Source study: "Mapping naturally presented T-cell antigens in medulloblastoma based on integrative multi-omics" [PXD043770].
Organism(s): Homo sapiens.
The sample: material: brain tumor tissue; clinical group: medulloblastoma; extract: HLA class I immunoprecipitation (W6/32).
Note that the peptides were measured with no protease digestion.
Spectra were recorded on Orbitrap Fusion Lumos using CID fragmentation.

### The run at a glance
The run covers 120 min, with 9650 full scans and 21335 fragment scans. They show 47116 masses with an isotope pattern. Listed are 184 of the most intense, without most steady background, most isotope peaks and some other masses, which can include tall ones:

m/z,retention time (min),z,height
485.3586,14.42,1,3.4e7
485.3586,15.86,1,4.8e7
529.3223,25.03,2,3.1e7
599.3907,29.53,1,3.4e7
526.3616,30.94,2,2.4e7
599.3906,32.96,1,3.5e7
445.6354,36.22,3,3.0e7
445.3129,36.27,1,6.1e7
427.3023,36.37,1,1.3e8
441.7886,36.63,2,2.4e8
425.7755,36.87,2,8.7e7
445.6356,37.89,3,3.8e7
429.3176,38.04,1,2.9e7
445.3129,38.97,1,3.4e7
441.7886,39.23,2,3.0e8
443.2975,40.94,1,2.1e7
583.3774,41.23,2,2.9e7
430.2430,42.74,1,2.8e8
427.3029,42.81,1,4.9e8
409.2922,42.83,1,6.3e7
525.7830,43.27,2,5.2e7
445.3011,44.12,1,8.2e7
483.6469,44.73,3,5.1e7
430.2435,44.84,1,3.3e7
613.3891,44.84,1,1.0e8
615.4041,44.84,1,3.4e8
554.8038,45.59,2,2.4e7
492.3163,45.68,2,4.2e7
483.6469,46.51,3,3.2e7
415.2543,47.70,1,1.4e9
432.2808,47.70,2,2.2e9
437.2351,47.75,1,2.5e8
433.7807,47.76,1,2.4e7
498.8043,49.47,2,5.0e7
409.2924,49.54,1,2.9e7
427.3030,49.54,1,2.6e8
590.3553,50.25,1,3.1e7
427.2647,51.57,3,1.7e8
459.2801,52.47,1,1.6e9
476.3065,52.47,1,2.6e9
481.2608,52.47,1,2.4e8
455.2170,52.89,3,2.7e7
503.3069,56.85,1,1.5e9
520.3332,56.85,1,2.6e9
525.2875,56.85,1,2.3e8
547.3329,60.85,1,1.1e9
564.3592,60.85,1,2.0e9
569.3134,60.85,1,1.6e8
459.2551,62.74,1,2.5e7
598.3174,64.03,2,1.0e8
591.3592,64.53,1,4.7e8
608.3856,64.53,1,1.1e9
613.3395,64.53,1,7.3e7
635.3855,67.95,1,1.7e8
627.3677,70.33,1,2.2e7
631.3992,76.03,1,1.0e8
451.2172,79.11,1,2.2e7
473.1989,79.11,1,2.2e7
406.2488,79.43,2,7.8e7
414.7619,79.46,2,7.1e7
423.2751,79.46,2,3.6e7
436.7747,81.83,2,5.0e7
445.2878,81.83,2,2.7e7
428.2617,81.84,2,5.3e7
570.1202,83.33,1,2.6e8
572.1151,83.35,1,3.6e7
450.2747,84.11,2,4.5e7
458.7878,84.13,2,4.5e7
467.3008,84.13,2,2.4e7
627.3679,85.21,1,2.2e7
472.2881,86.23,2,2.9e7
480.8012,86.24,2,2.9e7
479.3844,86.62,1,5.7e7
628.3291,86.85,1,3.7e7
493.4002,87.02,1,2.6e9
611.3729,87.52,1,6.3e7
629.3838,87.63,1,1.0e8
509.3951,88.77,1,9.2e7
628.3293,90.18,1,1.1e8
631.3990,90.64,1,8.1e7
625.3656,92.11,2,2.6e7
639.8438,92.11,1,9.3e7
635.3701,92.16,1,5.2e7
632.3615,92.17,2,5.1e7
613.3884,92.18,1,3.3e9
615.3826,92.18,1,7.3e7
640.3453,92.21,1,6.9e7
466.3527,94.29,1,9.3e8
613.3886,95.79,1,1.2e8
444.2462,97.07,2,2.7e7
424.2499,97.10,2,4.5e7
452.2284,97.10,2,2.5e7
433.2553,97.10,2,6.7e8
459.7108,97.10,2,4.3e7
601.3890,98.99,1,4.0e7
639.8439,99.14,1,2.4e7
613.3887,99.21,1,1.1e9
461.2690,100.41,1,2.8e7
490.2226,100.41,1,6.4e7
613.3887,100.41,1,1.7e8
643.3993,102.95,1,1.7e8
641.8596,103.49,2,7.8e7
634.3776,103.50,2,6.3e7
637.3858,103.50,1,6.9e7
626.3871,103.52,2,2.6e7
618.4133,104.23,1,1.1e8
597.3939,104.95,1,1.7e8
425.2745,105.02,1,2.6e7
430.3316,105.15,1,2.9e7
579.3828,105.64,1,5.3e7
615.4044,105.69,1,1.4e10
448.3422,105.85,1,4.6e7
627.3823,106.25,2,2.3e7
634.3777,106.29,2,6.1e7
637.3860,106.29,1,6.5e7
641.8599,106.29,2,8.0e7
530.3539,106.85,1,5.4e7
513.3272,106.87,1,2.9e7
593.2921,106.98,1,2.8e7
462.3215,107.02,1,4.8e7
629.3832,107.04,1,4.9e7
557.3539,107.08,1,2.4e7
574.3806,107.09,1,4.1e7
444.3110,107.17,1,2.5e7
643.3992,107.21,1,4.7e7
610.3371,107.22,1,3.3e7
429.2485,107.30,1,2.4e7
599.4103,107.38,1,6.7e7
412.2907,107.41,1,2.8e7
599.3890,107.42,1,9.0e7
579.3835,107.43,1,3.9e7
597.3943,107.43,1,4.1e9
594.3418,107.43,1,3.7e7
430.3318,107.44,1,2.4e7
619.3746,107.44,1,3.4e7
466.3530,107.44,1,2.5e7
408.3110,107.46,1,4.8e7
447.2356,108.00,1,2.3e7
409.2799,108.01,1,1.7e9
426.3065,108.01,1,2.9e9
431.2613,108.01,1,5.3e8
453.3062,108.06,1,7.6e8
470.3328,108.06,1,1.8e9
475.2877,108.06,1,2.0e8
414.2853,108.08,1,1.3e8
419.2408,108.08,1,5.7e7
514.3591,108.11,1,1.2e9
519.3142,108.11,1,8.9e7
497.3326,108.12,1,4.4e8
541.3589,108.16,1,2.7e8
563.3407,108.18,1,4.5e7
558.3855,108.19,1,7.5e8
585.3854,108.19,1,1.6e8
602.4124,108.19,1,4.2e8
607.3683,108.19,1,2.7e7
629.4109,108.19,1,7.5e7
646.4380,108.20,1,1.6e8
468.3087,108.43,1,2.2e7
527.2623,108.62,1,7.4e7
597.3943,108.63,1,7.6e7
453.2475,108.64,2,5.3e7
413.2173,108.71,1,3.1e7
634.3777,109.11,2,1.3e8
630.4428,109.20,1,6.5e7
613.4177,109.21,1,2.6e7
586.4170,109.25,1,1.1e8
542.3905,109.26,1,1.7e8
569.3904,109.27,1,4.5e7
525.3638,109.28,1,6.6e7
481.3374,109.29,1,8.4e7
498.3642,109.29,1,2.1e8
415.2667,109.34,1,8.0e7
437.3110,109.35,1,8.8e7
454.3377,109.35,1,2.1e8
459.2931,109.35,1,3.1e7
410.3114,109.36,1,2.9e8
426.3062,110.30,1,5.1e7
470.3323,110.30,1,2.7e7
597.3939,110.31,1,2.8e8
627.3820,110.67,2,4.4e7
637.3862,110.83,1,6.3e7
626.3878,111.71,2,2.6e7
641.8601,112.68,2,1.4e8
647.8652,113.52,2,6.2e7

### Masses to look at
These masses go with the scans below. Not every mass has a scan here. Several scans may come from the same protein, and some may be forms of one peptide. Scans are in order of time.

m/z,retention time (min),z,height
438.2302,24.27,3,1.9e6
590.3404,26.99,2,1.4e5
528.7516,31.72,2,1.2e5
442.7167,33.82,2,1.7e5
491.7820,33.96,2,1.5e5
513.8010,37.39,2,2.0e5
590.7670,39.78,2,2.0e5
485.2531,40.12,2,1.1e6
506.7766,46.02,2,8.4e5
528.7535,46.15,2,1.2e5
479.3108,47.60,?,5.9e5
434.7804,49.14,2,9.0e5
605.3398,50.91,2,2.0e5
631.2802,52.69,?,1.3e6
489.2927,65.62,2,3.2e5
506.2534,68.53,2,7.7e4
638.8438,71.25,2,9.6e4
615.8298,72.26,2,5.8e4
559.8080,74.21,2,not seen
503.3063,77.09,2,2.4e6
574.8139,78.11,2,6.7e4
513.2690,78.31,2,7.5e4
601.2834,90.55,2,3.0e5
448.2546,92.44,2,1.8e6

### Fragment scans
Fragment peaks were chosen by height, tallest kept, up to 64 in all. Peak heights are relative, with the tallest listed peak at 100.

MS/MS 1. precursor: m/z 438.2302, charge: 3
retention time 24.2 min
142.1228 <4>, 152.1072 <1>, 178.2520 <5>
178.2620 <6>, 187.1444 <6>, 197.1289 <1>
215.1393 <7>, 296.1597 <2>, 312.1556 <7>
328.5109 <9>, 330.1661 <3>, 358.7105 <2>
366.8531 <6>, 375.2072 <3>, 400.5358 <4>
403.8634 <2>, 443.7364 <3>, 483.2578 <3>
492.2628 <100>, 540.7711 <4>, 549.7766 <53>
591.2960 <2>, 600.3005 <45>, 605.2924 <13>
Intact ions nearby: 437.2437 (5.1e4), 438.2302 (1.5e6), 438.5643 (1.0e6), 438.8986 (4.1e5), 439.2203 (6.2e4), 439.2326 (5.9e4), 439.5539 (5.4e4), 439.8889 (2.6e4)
Peptide call: ITDPHSPSRFR [confident]
Labelled peaks: a2 (187.1444) | b2-H2O (197.1289) | b2 (215.1393) | b3-H2O (312.1556) | y8+++ (328.5109) | b3 (330.1661) | y9+++ (366.8531) | y6++ (375.2072) | y10+++ (400.5358) | y7++ (443.7364) | y8-H2O++ (483.2578) | y8++ (492.2628) | y9-H2O++ (540.7711) | y9++ (549.7766) | y10-H2O++ (591.2960) | y10++ (600.3005)

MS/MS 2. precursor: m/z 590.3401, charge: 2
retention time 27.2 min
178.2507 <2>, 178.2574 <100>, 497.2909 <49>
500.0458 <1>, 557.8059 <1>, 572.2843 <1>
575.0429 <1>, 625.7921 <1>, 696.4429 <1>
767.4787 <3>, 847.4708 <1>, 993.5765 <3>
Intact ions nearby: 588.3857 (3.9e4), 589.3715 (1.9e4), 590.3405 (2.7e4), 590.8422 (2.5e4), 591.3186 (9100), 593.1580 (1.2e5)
Peptide call: none found

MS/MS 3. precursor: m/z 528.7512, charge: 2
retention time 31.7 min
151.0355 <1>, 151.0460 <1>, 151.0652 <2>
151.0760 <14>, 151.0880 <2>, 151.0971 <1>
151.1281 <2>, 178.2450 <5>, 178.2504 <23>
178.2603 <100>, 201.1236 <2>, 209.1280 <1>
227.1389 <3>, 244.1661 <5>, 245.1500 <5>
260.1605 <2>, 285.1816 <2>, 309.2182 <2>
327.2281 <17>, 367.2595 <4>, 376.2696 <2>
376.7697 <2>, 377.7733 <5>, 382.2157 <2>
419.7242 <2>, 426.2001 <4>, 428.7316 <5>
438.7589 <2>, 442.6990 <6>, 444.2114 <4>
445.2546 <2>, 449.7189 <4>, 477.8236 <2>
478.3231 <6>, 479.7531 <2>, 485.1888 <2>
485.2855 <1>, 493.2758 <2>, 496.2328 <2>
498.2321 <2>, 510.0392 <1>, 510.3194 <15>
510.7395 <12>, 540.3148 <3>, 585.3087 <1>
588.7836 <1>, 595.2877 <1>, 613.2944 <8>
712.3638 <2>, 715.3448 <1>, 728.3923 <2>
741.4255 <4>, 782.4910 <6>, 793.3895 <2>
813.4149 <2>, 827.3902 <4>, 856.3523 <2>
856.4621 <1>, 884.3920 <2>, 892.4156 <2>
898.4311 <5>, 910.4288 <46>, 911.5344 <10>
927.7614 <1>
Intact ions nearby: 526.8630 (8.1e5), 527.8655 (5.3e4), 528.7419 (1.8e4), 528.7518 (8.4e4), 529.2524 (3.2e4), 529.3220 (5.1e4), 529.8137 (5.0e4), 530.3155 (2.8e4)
Peptide call: GTADVTHDLQ [confident]
Labelled peaks: y2 (260.1605) | b5-H2O (426.2001) | b5 (444.2114) | y8++ (449.7189) | y5-H2O (595.2877) | y5 (613.2944) | y6 (712.3638) | y7 (827.3902) | b9-H2O (892.4156) | y8 (898.4311) | b9 (910.4288)

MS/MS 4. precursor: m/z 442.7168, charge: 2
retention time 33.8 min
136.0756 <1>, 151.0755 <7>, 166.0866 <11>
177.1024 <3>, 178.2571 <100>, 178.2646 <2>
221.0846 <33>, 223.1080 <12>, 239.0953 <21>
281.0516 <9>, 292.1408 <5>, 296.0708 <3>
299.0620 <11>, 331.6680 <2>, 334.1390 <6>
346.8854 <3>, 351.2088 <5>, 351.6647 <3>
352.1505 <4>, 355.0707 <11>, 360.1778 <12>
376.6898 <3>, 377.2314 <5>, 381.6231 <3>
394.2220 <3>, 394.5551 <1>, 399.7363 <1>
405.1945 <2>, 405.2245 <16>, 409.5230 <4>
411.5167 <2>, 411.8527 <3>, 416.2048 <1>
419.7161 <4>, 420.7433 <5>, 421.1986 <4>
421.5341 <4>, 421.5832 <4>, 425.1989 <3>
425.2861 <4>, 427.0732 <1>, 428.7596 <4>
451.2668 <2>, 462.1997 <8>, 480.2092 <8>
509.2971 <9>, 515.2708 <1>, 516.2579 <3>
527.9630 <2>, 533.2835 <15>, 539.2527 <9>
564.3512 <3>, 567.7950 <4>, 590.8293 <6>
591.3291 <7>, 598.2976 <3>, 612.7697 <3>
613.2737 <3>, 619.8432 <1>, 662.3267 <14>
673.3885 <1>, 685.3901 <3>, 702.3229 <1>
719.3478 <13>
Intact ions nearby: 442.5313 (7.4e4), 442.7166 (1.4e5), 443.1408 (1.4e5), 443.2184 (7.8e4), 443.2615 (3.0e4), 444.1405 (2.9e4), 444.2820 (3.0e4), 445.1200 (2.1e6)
Peptide call: PGHLQEGF [confident]
Labelled peaks: y1 (166.0866) | y2 (223.1080) | b3 (292.1408) | b6++ (331.6680) | y3-H2O (334.1390) | b7-NH3++ (351.6647) | y3 (352.1505) | b7++ (360.1778) | a4 (377.2314) | b4 (405.2245) | y4-H2O (462.1997) | y4 (480.2092) | b5-H2O (515.2708) | b5-NH3 (516.2579) | b5 (533.2835) | b6 (662.3267) | b7-NH3 (702.3229) | b7 (719.3478)

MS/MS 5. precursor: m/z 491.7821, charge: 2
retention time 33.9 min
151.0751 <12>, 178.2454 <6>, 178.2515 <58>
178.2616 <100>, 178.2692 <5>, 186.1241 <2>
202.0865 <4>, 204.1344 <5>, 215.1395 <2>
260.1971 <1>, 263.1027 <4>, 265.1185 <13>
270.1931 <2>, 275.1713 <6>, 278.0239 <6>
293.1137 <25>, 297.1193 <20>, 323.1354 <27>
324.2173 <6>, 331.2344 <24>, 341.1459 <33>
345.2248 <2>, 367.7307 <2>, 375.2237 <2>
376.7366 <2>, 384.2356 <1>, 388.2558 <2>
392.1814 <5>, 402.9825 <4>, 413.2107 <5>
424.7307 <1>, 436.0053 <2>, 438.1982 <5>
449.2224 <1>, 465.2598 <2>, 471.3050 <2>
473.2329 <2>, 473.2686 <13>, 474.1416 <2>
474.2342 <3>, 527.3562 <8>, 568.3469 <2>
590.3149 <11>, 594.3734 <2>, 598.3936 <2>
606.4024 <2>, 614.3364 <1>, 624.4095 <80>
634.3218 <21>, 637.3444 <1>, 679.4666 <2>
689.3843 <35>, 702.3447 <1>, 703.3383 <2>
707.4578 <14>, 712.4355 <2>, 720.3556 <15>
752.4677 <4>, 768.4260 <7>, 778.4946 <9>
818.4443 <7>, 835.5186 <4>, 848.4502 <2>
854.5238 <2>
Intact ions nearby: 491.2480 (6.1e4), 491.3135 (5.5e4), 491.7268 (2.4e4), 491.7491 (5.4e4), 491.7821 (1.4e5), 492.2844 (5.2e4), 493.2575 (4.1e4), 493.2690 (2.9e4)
Peptide call: ETQPPVALK [confident]
Labelled peaks: y2 (260.1971) | y3 (331.2344) | b3-H2O (341.1459) | y7++ (376.7366) | b4-H2O (438.1982) | y5 (527.3562) | y6 (624.4095) | b6-H2O (634.3218) | y7 (752.4677) | b8-H2O (818.4443)
Probable co-eluting peptide: LRNPLIAGK [z=2] - y2 (204.1344) | b2 (270.1931) | y3 (275.1713) | b3 (384.2356) | y4 (388.2558) | b5 (594.3734) | y6 (598.3936) | b6 (707.4578) | y7 (712.4355) | b7 (778.4946) | b8 (835.5186)

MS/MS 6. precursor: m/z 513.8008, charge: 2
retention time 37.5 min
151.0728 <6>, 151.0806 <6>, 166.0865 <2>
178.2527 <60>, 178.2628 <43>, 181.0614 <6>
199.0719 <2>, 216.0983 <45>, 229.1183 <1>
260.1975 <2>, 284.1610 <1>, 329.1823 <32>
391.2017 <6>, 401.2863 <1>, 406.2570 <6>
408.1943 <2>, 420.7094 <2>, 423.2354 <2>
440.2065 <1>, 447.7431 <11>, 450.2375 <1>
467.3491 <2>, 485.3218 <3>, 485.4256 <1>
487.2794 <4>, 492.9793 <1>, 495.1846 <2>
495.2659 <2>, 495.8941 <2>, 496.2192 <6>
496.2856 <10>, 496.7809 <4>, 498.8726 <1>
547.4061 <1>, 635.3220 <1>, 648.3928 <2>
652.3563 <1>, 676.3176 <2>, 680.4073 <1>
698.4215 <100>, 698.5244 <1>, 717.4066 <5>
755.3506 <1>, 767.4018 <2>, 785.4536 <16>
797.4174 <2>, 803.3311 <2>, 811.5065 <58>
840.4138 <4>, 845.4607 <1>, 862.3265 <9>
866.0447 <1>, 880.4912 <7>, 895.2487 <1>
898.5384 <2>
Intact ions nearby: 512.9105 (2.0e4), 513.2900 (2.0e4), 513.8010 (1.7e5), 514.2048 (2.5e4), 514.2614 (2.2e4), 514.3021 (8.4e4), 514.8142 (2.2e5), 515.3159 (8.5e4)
Peptide call: SQLPNQVLK [probable]
Labelled peaks: b2-NH3 (199.0719) | b2 (216.0983) | y2 (260.1975) | b3 (329.1823) | y7++ (406.2570) | y6 (698.4215) | b7 (767.4018) | y7 (811.5065) | b8 (880.4912)

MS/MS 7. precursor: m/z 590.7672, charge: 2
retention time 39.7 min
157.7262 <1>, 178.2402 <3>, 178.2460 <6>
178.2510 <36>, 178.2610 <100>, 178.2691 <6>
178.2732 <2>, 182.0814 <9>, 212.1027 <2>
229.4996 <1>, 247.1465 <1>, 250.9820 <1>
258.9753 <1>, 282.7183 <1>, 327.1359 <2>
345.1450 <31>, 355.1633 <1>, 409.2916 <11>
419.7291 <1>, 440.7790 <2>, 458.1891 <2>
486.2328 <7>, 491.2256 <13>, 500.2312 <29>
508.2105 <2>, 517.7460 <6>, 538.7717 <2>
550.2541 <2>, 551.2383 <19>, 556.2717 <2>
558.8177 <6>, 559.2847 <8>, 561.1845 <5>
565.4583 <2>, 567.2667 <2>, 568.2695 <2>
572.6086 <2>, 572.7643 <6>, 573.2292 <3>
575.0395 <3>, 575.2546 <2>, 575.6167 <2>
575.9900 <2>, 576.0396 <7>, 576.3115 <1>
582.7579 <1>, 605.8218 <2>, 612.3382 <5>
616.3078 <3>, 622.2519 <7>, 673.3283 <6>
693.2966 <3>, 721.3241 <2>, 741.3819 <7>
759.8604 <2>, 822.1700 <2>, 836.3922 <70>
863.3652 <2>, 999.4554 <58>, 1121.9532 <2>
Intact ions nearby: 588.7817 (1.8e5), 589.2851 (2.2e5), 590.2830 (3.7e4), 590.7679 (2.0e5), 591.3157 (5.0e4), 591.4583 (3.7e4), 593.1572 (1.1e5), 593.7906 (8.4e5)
Peptide call: RTSDVGGYYY [confident]
Labelled peaks: y1 (182.0814) | y2-H2O (327.1359) | y2 (345.1450) | b9-H2O++ (491.2256) | b9++ (500.2312) | y3 (508.2105) | b5 (559.2847) | b6 (616.3078) | y5 (622.2519) | b7 (673.3283) | y6 (721.3241) | b8 (836.3922) | b9 (999.4554)

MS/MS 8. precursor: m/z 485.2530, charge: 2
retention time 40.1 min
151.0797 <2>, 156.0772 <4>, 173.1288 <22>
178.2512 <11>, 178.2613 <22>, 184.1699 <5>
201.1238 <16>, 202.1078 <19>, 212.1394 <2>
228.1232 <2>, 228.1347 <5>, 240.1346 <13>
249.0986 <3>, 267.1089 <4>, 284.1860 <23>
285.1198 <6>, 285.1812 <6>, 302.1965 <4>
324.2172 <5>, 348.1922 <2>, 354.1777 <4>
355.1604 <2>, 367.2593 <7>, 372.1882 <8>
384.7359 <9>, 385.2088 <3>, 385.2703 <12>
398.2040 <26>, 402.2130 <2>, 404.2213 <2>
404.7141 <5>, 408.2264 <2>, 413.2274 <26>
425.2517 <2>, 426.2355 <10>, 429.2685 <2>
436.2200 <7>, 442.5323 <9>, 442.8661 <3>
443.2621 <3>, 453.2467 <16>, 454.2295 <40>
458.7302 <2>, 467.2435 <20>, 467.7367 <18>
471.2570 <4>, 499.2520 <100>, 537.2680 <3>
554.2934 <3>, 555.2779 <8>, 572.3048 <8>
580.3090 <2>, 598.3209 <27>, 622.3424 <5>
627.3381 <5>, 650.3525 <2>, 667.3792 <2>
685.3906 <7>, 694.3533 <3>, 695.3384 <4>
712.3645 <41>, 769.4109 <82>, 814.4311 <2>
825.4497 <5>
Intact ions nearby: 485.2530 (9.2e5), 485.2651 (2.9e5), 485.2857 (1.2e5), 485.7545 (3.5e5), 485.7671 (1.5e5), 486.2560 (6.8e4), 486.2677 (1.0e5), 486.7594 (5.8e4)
Peptide call: GSLNVTLEH [confident]
Labelled peaks: y1 (156.0772) | int SL-CO (173.1288) | int SL (201.1238) | int LN (228.1347) | b3-H2O (240.1346) | y2-H2O (267.1089) | y2 (285.1198) | b4-H2O (354.1777) | b4-NH3 (355.1604) | b4 (372.1882) | y3 (398.2040) | y7-H2O++ (404.2213) | y7-NH3++ (404.7141) | y7++ (413.2274) | a5 (443.2621) | b5-H2O (453.2467) | b5-NH3 (454.2295) | b5 (471.2570) | y4 (499.2520) | b6-H2O (554.2934) | b6-NH3 (555.2779) | b6 (572.3048) | y5-H2O (580.3090) | y5 (598.3209) | b7-H2O (667.3792) | b7 (685.3906) | y6-H2O (694.3533) | y6-NH3 (695.3384) | y6 (712.3645) | b8 (814.4311) | y7 (825.4497)

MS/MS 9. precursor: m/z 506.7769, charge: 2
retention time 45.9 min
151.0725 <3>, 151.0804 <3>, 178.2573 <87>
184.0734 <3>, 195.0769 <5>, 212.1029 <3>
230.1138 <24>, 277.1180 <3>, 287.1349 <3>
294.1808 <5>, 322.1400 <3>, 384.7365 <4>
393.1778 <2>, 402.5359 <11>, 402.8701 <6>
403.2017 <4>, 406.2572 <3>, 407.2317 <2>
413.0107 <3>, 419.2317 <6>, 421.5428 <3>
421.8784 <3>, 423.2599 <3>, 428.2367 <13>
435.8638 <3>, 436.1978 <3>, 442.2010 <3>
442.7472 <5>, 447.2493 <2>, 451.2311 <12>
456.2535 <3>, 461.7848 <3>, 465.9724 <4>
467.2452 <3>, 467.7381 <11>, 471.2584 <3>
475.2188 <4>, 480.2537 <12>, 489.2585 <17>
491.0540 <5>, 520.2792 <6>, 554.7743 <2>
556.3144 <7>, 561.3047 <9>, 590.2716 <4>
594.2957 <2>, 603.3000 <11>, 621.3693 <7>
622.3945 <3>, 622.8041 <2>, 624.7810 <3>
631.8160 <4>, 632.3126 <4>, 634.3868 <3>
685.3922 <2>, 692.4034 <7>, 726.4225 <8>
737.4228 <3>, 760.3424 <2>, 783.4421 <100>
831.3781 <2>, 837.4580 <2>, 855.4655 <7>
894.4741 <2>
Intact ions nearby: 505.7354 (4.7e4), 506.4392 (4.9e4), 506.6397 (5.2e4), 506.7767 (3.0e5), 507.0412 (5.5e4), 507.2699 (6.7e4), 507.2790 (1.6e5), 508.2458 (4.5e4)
Peptide call: TQGGIYVFK [confident]
Labelled peaks: b2-H2O (212.1029) | b2 (230.1138) | b3 (287.1349) | y2 (294.1808) | y8++ (456.2535) | y4 (556.3144) | y6 (726.4225) | y7 (783.4421) | y8-NH3 (894.4741)
Probable co-eluting peptide: SAYATLLM[Oxidation]K [z=2] - b3 (322.1400) | b4 (393.1778) | y3 (407.2317) | y5 (621.3693) | y6 (692.4034) | y7 (855.4655)

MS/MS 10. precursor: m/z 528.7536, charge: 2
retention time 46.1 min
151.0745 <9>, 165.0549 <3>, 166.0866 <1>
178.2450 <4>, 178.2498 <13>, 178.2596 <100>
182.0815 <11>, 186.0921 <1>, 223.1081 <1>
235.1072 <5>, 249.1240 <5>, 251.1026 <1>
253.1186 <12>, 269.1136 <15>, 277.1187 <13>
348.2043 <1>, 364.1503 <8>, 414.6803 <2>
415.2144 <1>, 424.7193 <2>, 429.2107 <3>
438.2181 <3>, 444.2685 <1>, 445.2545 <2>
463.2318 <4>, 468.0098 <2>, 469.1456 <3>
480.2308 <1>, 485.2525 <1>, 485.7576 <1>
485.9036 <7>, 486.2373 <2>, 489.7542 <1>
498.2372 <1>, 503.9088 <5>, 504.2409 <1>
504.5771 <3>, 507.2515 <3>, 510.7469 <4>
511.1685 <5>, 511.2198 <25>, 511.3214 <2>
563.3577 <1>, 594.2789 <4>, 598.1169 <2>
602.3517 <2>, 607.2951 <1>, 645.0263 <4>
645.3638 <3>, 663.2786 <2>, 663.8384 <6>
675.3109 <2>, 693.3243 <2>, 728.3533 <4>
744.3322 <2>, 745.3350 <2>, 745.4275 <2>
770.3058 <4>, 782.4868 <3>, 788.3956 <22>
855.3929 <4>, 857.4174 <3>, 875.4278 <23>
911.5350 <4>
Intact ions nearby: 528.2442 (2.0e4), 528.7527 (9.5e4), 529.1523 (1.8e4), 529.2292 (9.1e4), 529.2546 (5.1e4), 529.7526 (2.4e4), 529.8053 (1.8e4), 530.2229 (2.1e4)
Peptide call: LPHDPDLSY [confident]
Labelled peaks: y1 (182.0815) | y2-H2O (251.1026) | y2 (269.1136) | b3 (348.2043) | y7-H2O++ (414.6803) | b8-H2O++ (429.2107) | b8++ (438.2181) | b4 (463.2318) | y5 (594.2789) | b6 (675.3109) | b7 (788.3956) | b8-H2O (857.4174) | b8 (875.4278)

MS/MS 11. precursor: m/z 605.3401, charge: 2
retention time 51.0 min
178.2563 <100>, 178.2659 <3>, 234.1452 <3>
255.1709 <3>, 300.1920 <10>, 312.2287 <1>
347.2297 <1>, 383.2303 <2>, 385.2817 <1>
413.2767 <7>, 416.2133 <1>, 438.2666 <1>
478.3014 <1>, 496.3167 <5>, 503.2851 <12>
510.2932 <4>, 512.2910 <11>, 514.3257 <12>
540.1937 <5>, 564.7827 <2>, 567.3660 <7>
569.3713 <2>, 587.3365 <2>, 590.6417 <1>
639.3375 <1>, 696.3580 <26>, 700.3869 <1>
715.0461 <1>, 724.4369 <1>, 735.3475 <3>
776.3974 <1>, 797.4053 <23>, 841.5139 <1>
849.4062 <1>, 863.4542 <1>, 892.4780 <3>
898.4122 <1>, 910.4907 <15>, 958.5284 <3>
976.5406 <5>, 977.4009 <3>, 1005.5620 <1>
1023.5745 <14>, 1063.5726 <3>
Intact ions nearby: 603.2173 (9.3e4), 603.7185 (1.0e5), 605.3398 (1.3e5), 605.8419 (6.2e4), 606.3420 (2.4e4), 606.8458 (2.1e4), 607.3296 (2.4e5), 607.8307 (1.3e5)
Peptide call: SVILTGEYISK [confident]
Labelled peaks: y2 (234.1452) | b3 (300.1920) | y3 (347.2297) | a4 (385.2817) | b4 (413.2767) | b5-H2O (496.3167) | y9-H2O++ (503.2851) | y4 (510.2932) | y9++ (512.2910) | b5 (514.3257) | y5 (639.3375) | y6 (696.3580) | b7 (700.3869) | y7 (797.4053) | b8 (863.4542) | y8-H2O (892.4780) | y8 (910.4907) | b9-H2O (958.5284) | b9 (976.5406) | y9-H2O (1005.5620) | y9 (1023.5745) | b10 (1063.5726)

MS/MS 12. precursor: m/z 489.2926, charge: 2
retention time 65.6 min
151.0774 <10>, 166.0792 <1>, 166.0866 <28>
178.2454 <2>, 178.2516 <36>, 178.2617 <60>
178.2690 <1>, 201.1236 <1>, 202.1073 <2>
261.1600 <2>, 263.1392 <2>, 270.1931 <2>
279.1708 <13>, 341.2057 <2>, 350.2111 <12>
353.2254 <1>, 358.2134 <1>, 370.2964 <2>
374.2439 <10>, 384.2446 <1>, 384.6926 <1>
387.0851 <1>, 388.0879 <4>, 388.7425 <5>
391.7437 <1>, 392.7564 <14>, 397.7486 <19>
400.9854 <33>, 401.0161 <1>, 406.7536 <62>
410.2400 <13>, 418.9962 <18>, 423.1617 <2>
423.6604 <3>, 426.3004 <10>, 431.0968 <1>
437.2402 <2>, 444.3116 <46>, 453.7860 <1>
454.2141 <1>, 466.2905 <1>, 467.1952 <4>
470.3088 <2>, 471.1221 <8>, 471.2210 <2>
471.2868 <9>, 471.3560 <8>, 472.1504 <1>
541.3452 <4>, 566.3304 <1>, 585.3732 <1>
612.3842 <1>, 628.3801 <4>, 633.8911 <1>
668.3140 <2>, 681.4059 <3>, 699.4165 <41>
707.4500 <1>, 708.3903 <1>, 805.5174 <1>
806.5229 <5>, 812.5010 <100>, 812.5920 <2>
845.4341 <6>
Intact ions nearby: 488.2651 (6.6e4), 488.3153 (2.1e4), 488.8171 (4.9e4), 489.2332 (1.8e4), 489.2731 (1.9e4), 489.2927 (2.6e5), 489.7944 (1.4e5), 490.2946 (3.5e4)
Peptide call: LRLSASALF [confident]
Labelled peaks: y1 (166.0866) | int LS (201.1236) | y2-H2O (261.1600) | b2 (270.1931) | y2 (279.1708) | b7-H2O++ (341.2057) | y3 (350.2111) | b8-H2O++ (397.7486) | b8++ (406.7536) | y4 (437.2402) | b4 (470.3088) | b5 (541.3452) | b6 (628.3801) | b7-H2O (681.4059) | b7 (699.4165) | y7 (708.3903) | b8 (812.5010)

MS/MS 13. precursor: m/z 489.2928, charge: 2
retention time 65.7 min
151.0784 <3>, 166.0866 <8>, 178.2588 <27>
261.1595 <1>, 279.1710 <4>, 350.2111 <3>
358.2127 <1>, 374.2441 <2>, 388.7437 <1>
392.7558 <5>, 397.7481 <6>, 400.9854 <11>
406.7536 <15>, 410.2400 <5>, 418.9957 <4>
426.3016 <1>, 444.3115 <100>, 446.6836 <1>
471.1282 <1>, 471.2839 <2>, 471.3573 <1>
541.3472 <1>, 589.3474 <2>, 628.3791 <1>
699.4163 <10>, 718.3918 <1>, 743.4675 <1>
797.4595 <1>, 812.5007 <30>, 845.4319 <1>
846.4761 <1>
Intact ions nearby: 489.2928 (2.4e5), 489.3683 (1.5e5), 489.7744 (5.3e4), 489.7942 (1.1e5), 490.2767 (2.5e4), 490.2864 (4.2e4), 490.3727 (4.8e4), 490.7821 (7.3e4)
The same precursor as scan 12 and at about the same time. The peaks in common include scan 12's b5, b6, b7, b8, b8++, y1, y2 and y3.
Peptide call: LRLSASALF [probable]
Labelled peaks: y1 (166.0866) | y2-H2O (261.1595) | y2 (279.1710) | y3 (350.2111) | b8-H2O++ (397.7481) | b8++ (406.7536) | b5 (541.3472) | b6 (628.3791) | b7 (699.4163) | b8 (812.5007)

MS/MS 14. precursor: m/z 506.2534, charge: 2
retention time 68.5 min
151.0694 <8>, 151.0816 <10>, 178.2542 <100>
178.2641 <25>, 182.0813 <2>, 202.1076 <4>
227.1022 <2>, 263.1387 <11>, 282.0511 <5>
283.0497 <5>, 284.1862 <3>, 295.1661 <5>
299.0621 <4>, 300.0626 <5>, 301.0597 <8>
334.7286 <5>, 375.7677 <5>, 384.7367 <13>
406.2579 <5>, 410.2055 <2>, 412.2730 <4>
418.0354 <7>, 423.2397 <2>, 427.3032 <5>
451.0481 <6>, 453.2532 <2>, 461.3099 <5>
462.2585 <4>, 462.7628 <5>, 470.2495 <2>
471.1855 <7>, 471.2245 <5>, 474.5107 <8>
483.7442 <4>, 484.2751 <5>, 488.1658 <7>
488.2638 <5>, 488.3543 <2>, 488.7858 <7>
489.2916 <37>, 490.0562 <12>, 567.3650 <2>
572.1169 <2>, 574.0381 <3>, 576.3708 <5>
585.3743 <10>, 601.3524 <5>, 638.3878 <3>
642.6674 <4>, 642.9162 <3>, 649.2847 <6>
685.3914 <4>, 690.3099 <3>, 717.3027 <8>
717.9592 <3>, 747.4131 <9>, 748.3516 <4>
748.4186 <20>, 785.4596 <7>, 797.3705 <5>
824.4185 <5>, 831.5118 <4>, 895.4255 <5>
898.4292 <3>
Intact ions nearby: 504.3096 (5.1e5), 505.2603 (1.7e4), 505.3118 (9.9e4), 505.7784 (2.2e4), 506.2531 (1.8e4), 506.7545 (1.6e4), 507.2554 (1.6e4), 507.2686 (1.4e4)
Peptide call: LEANTSTLY [unlikely]; or LTDQGTTLY [unlikely]
Another sequence also explains some of the peaks.
Labelled peaks, assuming the first: y1 (182.0813) | y2 (295.1661) | b4-H2O (410.2055) | y8 (898.4292)

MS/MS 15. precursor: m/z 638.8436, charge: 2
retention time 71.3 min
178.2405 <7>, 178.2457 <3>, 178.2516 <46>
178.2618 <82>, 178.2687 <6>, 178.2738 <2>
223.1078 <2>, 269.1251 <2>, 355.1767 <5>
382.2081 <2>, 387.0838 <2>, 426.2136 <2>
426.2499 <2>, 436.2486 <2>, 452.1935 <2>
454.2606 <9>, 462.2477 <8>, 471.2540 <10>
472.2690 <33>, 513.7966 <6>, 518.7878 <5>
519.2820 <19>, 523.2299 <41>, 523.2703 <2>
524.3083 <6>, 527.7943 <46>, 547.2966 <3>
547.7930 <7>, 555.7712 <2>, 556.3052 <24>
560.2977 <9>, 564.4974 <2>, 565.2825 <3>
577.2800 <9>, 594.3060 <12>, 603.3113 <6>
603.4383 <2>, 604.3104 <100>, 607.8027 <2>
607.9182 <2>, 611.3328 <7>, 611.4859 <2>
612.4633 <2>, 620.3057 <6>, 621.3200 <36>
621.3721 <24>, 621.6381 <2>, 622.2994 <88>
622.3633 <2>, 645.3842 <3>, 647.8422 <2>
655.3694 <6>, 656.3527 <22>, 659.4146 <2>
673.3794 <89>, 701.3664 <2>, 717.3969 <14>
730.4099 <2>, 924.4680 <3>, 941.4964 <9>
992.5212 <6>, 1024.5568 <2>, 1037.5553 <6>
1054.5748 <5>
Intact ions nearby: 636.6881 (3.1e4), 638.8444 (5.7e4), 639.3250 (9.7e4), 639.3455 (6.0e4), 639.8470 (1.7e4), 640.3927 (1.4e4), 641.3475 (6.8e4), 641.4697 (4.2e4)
Peptide call: QRFQLPGNIGF [confident]
Labelled peaks: y2 (223.1078) | int PGN (269.1251) | int LPGN (382.2081) | b8-H2O++ (462.2477) | b8++ (471.2540) | b9-H2O++ (518.7878) | b9-NH3++ (519.2820) | b9++ (527.7943) | b10-H2O++ (547.2966) | b10-NH3++ (547.7930) | b10++ (556.3052) | b4 (560.2977) | y6 (604.3104) | a5 (645.3842) | b5-H2O (655.3694) | b5-NH3 (656.3527) | b5 (673.3794) | y7 (717.3969) | b8-NH3 (924.4680) | b8 (941.4964) | y9 (992.5212) | b9-NH3 (1037.5553) | b9 (1054.5748)

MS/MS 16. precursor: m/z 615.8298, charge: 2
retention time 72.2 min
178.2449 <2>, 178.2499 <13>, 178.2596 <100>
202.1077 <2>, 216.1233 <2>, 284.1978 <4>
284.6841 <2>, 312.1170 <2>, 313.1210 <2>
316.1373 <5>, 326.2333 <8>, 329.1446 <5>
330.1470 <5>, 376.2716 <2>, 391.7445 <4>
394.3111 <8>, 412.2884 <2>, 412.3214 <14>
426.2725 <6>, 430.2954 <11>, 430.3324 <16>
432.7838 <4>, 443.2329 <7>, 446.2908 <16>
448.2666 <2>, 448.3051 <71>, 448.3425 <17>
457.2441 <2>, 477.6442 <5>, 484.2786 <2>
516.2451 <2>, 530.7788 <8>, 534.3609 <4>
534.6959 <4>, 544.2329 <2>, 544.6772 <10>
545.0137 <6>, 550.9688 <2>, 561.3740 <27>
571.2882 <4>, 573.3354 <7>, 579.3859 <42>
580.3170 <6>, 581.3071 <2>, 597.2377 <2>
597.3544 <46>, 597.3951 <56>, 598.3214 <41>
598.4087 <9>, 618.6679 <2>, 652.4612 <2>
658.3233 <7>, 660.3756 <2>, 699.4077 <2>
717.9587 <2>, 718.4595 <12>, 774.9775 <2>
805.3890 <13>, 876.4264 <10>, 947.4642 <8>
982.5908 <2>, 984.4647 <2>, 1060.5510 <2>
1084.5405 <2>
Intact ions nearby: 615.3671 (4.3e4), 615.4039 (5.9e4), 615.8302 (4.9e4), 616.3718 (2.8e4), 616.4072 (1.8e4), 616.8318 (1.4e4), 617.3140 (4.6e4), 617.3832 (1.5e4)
Peptide call: AVLAAFSNYFK [probable]
Labelled peaks: b3 (284.1978) | b5 (426.2725) | y3 (457.2441) | y9++ (530.7788) | y4 (571.2882) | b6 (573.3354) | y10++ (580.3170) | y5 (658.3233) | b7 (660.3756) | y6 (805.3890) | y7 (876.4264) | y8 (947.4642) | y9 (1060.5510) | b10 (1084.5405)

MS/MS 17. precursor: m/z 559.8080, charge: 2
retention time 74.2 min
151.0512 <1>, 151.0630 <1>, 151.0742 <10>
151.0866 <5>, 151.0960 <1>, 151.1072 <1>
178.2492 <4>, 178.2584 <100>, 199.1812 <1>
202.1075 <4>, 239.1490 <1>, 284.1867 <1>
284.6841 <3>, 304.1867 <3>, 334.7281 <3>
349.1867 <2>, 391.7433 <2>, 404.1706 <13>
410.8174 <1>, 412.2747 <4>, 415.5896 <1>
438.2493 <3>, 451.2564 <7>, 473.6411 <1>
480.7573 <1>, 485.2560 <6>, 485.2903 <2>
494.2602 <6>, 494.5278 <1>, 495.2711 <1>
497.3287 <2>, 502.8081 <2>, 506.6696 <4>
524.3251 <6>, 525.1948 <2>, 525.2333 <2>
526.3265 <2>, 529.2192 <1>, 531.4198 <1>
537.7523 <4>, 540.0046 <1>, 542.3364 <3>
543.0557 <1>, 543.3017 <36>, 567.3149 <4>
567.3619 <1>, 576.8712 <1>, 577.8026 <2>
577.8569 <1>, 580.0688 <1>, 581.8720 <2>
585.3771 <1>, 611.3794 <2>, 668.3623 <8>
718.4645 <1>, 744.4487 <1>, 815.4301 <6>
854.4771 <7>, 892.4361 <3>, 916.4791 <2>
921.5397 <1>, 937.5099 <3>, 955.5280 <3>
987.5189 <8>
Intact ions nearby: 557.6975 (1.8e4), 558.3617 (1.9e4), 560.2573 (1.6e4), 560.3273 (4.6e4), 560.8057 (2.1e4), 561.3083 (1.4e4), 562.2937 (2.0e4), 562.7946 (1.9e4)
Peptide call: ILPDQTFTAL [probable]
Labelled peaks: a2 (199.1812) | y3 (304.1867) | y4 (451.2564) | b5 (567.3149) | b6 (668.3623) | b7 (815.4301) | y8 (892.4361) | b8 (916.4791) | b9 (987.5189)

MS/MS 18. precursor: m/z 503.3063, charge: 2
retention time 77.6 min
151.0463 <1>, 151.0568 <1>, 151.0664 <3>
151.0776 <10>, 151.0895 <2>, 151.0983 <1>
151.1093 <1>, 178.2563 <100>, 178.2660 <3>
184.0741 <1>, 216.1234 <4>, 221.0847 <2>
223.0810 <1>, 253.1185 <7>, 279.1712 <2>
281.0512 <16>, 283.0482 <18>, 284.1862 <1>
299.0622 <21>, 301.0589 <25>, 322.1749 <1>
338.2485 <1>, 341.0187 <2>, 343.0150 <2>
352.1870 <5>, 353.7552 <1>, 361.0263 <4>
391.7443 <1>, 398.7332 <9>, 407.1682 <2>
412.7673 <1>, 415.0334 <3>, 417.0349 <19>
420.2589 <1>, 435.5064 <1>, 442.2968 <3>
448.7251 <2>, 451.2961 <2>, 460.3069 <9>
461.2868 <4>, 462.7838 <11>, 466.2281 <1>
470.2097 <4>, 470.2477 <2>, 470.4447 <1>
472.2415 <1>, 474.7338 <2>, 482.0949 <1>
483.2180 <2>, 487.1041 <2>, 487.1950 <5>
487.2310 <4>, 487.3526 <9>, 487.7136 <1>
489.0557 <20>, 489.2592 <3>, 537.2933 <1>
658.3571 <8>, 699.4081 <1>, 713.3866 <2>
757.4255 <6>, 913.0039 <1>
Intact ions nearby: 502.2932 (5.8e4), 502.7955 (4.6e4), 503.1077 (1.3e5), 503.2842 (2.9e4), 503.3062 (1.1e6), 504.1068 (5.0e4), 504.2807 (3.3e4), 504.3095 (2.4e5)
Peptide call: unidentified

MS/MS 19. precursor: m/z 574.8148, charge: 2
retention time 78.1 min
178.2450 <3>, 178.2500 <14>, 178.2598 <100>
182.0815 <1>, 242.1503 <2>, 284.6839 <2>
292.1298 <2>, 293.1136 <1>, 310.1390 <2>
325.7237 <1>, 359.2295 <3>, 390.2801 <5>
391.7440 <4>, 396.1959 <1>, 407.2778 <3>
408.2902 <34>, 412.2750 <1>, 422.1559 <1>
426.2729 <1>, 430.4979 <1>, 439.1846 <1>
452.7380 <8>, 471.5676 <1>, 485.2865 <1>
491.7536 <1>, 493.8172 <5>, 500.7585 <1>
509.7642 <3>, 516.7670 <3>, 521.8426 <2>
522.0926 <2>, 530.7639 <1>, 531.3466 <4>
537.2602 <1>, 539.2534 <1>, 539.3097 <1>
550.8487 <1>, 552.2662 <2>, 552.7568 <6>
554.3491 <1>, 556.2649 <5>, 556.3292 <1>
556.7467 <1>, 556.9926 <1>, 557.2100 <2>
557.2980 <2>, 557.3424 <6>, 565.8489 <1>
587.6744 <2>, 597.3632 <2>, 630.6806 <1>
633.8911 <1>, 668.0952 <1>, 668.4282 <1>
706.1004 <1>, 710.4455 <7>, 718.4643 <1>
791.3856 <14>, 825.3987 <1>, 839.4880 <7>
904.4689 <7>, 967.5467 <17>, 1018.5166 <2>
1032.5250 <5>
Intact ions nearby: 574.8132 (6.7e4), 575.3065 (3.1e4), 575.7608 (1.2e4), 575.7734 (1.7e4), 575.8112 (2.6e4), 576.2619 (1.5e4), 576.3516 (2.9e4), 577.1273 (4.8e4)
Peptide call: LPLSSVLEQY [probable]
Labelled peaks: y1 (182.0815) | y2-H2O (292.1298) | y2-NH3 (293.1136) | y2 (310.1390) | y3-NH3 (422.1559) | y3 (439.1846) | y4 (552.2662) | b6 (597.3632) | b7 (710.4455) | y7 (825.3987) | b8 (839.4880) | b9 (967.5467) | y9-NH3 (1018.5166)

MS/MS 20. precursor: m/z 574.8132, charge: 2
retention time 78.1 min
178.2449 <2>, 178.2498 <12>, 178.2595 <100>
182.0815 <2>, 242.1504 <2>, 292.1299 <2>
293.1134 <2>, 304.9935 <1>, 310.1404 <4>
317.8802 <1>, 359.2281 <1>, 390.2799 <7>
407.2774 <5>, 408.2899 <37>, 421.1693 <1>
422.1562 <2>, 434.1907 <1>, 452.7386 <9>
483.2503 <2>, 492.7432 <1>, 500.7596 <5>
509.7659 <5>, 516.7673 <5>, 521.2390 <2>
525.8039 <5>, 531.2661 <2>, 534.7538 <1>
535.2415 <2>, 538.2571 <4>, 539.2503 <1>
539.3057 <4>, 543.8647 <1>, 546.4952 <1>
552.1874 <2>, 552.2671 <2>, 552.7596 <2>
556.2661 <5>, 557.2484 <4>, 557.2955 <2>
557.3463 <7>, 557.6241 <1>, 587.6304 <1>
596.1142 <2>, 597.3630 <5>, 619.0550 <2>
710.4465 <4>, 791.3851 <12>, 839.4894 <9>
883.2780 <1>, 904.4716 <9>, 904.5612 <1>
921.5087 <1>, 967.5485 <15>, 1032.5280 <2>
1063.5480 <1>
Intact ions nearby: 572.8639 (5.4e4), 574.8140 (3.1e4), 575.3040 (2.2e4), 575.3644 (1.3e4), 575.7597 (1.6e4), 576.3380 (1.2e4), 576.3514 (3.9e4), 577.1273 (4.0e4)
The same precursor as scan 19 and at about the same time. The peaks in common include scan 19's b6, b7, b8, b9, y1, y2 and y4.
Peptide call: LPLSSVLEQY [probable]
Labelled peaks: y1 (182.0815) | y2-H2O (292.1299) | y2-NH3 (293.1134) | y2 (310.1404) | y3-H2O (421.1693) | y3-NH3 (422.1562) | y4-NH3 (535.2415) | y4 (552.2671) | b6 (597.3630) | b7 (710.4465) | b8 (839.4894) | b9 (967.5485)

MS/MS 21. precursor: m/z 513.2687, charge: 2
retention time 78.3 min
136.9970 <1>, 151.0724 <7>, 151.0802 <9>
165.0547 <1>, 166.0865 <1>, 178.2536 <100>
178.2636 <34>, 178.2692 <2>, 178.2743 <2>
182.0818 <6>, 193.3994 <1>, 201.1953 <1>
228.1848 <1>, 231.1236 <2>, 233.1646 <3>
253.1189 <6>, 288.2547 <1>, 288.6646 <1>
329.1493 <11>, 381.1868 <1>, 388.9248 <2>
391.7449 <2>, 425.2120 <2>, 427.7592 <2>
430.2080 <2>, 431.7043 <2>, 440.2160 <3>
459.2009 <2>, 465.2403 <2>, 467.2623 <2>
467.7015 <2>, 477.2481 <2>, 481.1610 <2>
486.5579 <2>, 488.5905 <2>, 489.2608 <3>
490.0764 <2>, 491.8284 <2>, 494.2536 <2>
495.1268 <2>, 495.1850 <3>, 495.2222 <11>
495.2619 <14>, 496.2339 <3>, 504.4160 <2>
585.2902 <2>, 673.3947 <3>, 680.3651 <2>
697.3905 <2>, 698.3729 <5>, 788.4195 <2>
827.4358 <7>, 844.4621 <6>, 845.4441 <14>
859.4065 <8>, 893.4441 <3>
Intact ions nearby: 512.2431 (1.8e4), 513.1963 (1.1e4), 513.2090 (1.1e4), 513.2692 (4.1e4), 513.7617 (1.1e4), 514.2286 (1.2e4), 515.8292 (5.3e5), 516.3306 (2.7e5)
Peptide call: VDNAFLIAY [unlikely]
Labelled peaks: y1 (182.0818) | y2 (253.1189) | b3 (329.1493) | y6 (697.3905) | b8-NH3 (827.4358) | b8 (844.4621)

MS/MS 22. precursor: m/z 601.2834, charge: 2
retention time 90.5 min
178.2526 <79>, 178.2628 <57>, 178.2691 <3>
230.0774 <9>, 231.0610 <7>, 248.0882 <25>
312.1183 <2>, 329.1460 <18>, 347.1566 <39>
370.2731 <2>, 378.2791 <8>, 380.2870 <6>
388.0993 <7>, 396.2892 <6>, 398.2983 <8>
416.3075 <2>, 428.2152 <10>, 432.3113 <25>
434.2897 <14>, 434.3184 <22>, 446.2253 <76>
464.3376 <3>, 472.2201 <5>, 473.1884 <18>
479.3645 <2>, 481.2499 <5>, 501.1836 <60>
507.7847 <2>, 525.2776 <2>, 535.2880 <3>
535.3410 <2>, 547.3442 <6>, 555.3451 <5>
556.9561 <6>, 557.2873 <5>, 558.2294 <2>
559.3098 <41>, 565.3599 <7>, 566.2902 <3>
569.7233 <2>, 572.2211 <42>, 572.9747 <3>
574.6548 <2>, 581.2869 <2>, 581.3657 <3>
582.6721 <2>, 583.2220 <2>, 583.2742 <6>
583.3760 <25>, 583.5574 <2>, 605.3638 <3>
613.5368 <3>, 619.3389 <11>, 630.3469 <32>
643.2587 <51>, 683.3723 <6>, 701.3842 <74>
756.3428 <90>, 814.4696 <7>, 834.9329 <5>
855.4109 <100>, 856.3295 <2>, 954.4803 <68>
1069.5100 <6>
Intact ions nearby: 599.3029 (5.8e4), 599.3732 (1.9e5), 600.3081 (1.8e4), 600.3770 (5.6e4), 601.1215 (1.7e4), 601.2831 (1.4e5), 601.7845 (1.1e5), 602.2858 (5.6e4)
Peptide call: [Acetyl]-DDDIAALVVDN [confident]
Labelled peaks: y2-H2O (230.0774) | y2-NH3 (231.0610) | y2 (248.0882) | y3-H2O (329.1460) | y3 (347.1566) | b3 (388.0993) | y4-H2O (428.2152) | y4 (446.2253) | a4 (473.1884) | b4 (501.1836) | y5 (559.3098) | b5 (572.2211) | y6 (630.3469) | b6 (643.2587) | y7-H2O (683.3723) | y7 (701.3842) | b7 (756.3428) | y8 (814.4696) | b8 (855.4109) | b9 (954.4803) | b10 (1069.5100)

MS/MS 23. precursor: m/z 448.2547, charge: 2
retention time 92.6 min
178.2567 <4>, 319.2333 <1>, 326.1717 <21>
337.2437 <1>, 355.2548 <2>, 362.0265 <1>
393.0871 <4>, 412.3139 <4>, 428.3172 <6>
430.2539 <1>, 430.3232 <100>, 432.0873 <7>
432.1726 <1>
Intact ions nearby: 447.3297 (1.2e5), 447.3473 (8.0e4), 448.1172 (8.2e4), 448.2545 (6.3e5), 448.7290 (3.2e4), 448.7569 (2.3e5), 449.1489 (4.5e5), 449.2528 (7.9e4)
Peptide call: none found

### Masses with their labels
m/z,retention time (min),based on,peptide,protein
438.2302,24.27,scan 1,ITDPHSPSRFR,ECE1
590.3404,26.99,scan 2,unknown,-
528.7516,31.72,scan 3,GTADVTHDLQ,SLC2A1
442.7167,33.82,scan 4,PGHLQEGF,SERBP1
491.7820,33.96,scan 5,ETQPPVALK,SERBP1
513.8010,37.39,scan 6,SQLPNQVLK,EHD4
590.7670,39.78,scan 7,RTSDVGGYYY,MAP1B
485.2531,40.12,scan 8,GSLNVTLEH,DNMT3A
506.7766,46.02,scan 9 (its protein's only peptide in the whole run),TQGGIYVFK,SLC6A1 (rests on one peptide)
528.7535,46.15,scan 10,LPHDPDLSY,ZSWIM5
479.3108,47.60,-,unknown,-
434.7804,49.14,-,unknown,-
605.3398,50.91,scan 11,SVILTGEYISK,ABLIM3
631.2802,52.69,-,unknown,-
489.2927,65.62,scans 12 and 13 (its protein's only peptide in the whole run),LRLSASALF,VGF (rests on one peptide)
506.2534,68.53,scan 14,LEANTSTLY (only a guess),"PKHD1L1, if the peptide is right"
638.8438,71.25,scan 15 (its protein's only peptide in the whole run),QRFQLPGNIGF,MMADHC (rests on one peptide)
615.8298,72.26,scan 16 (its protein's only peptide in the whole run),AVLAAFSNYFK,ZBTB25 (rests on one peptide)
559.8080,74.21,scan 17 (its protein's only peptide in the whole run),ILPDQTFTAL,ARFGEF3 (rests on one peptide)
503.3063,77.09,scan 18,unknown,-
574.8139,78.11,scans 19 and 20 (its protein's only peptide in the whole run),LPLSSVLEQY,OLFM2 (rests on one peptide)
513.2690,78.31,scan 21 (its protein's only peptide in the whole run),VDNAFLIAY (only a guess),"SLC37A2, if the peptide is right (rests on one peptide)"
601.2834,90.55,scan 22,[Acetyl]-DDDIAALVVDN,ACTB
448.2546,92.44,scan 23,unknown,-

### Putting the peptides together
- Scans 4 and 5: 2 peptides of SERPINE1 mRNA-binding protein 1 (SERBP1, Q8NC51). These scans cover residues 2-9 and 94-102 of its 408 residues.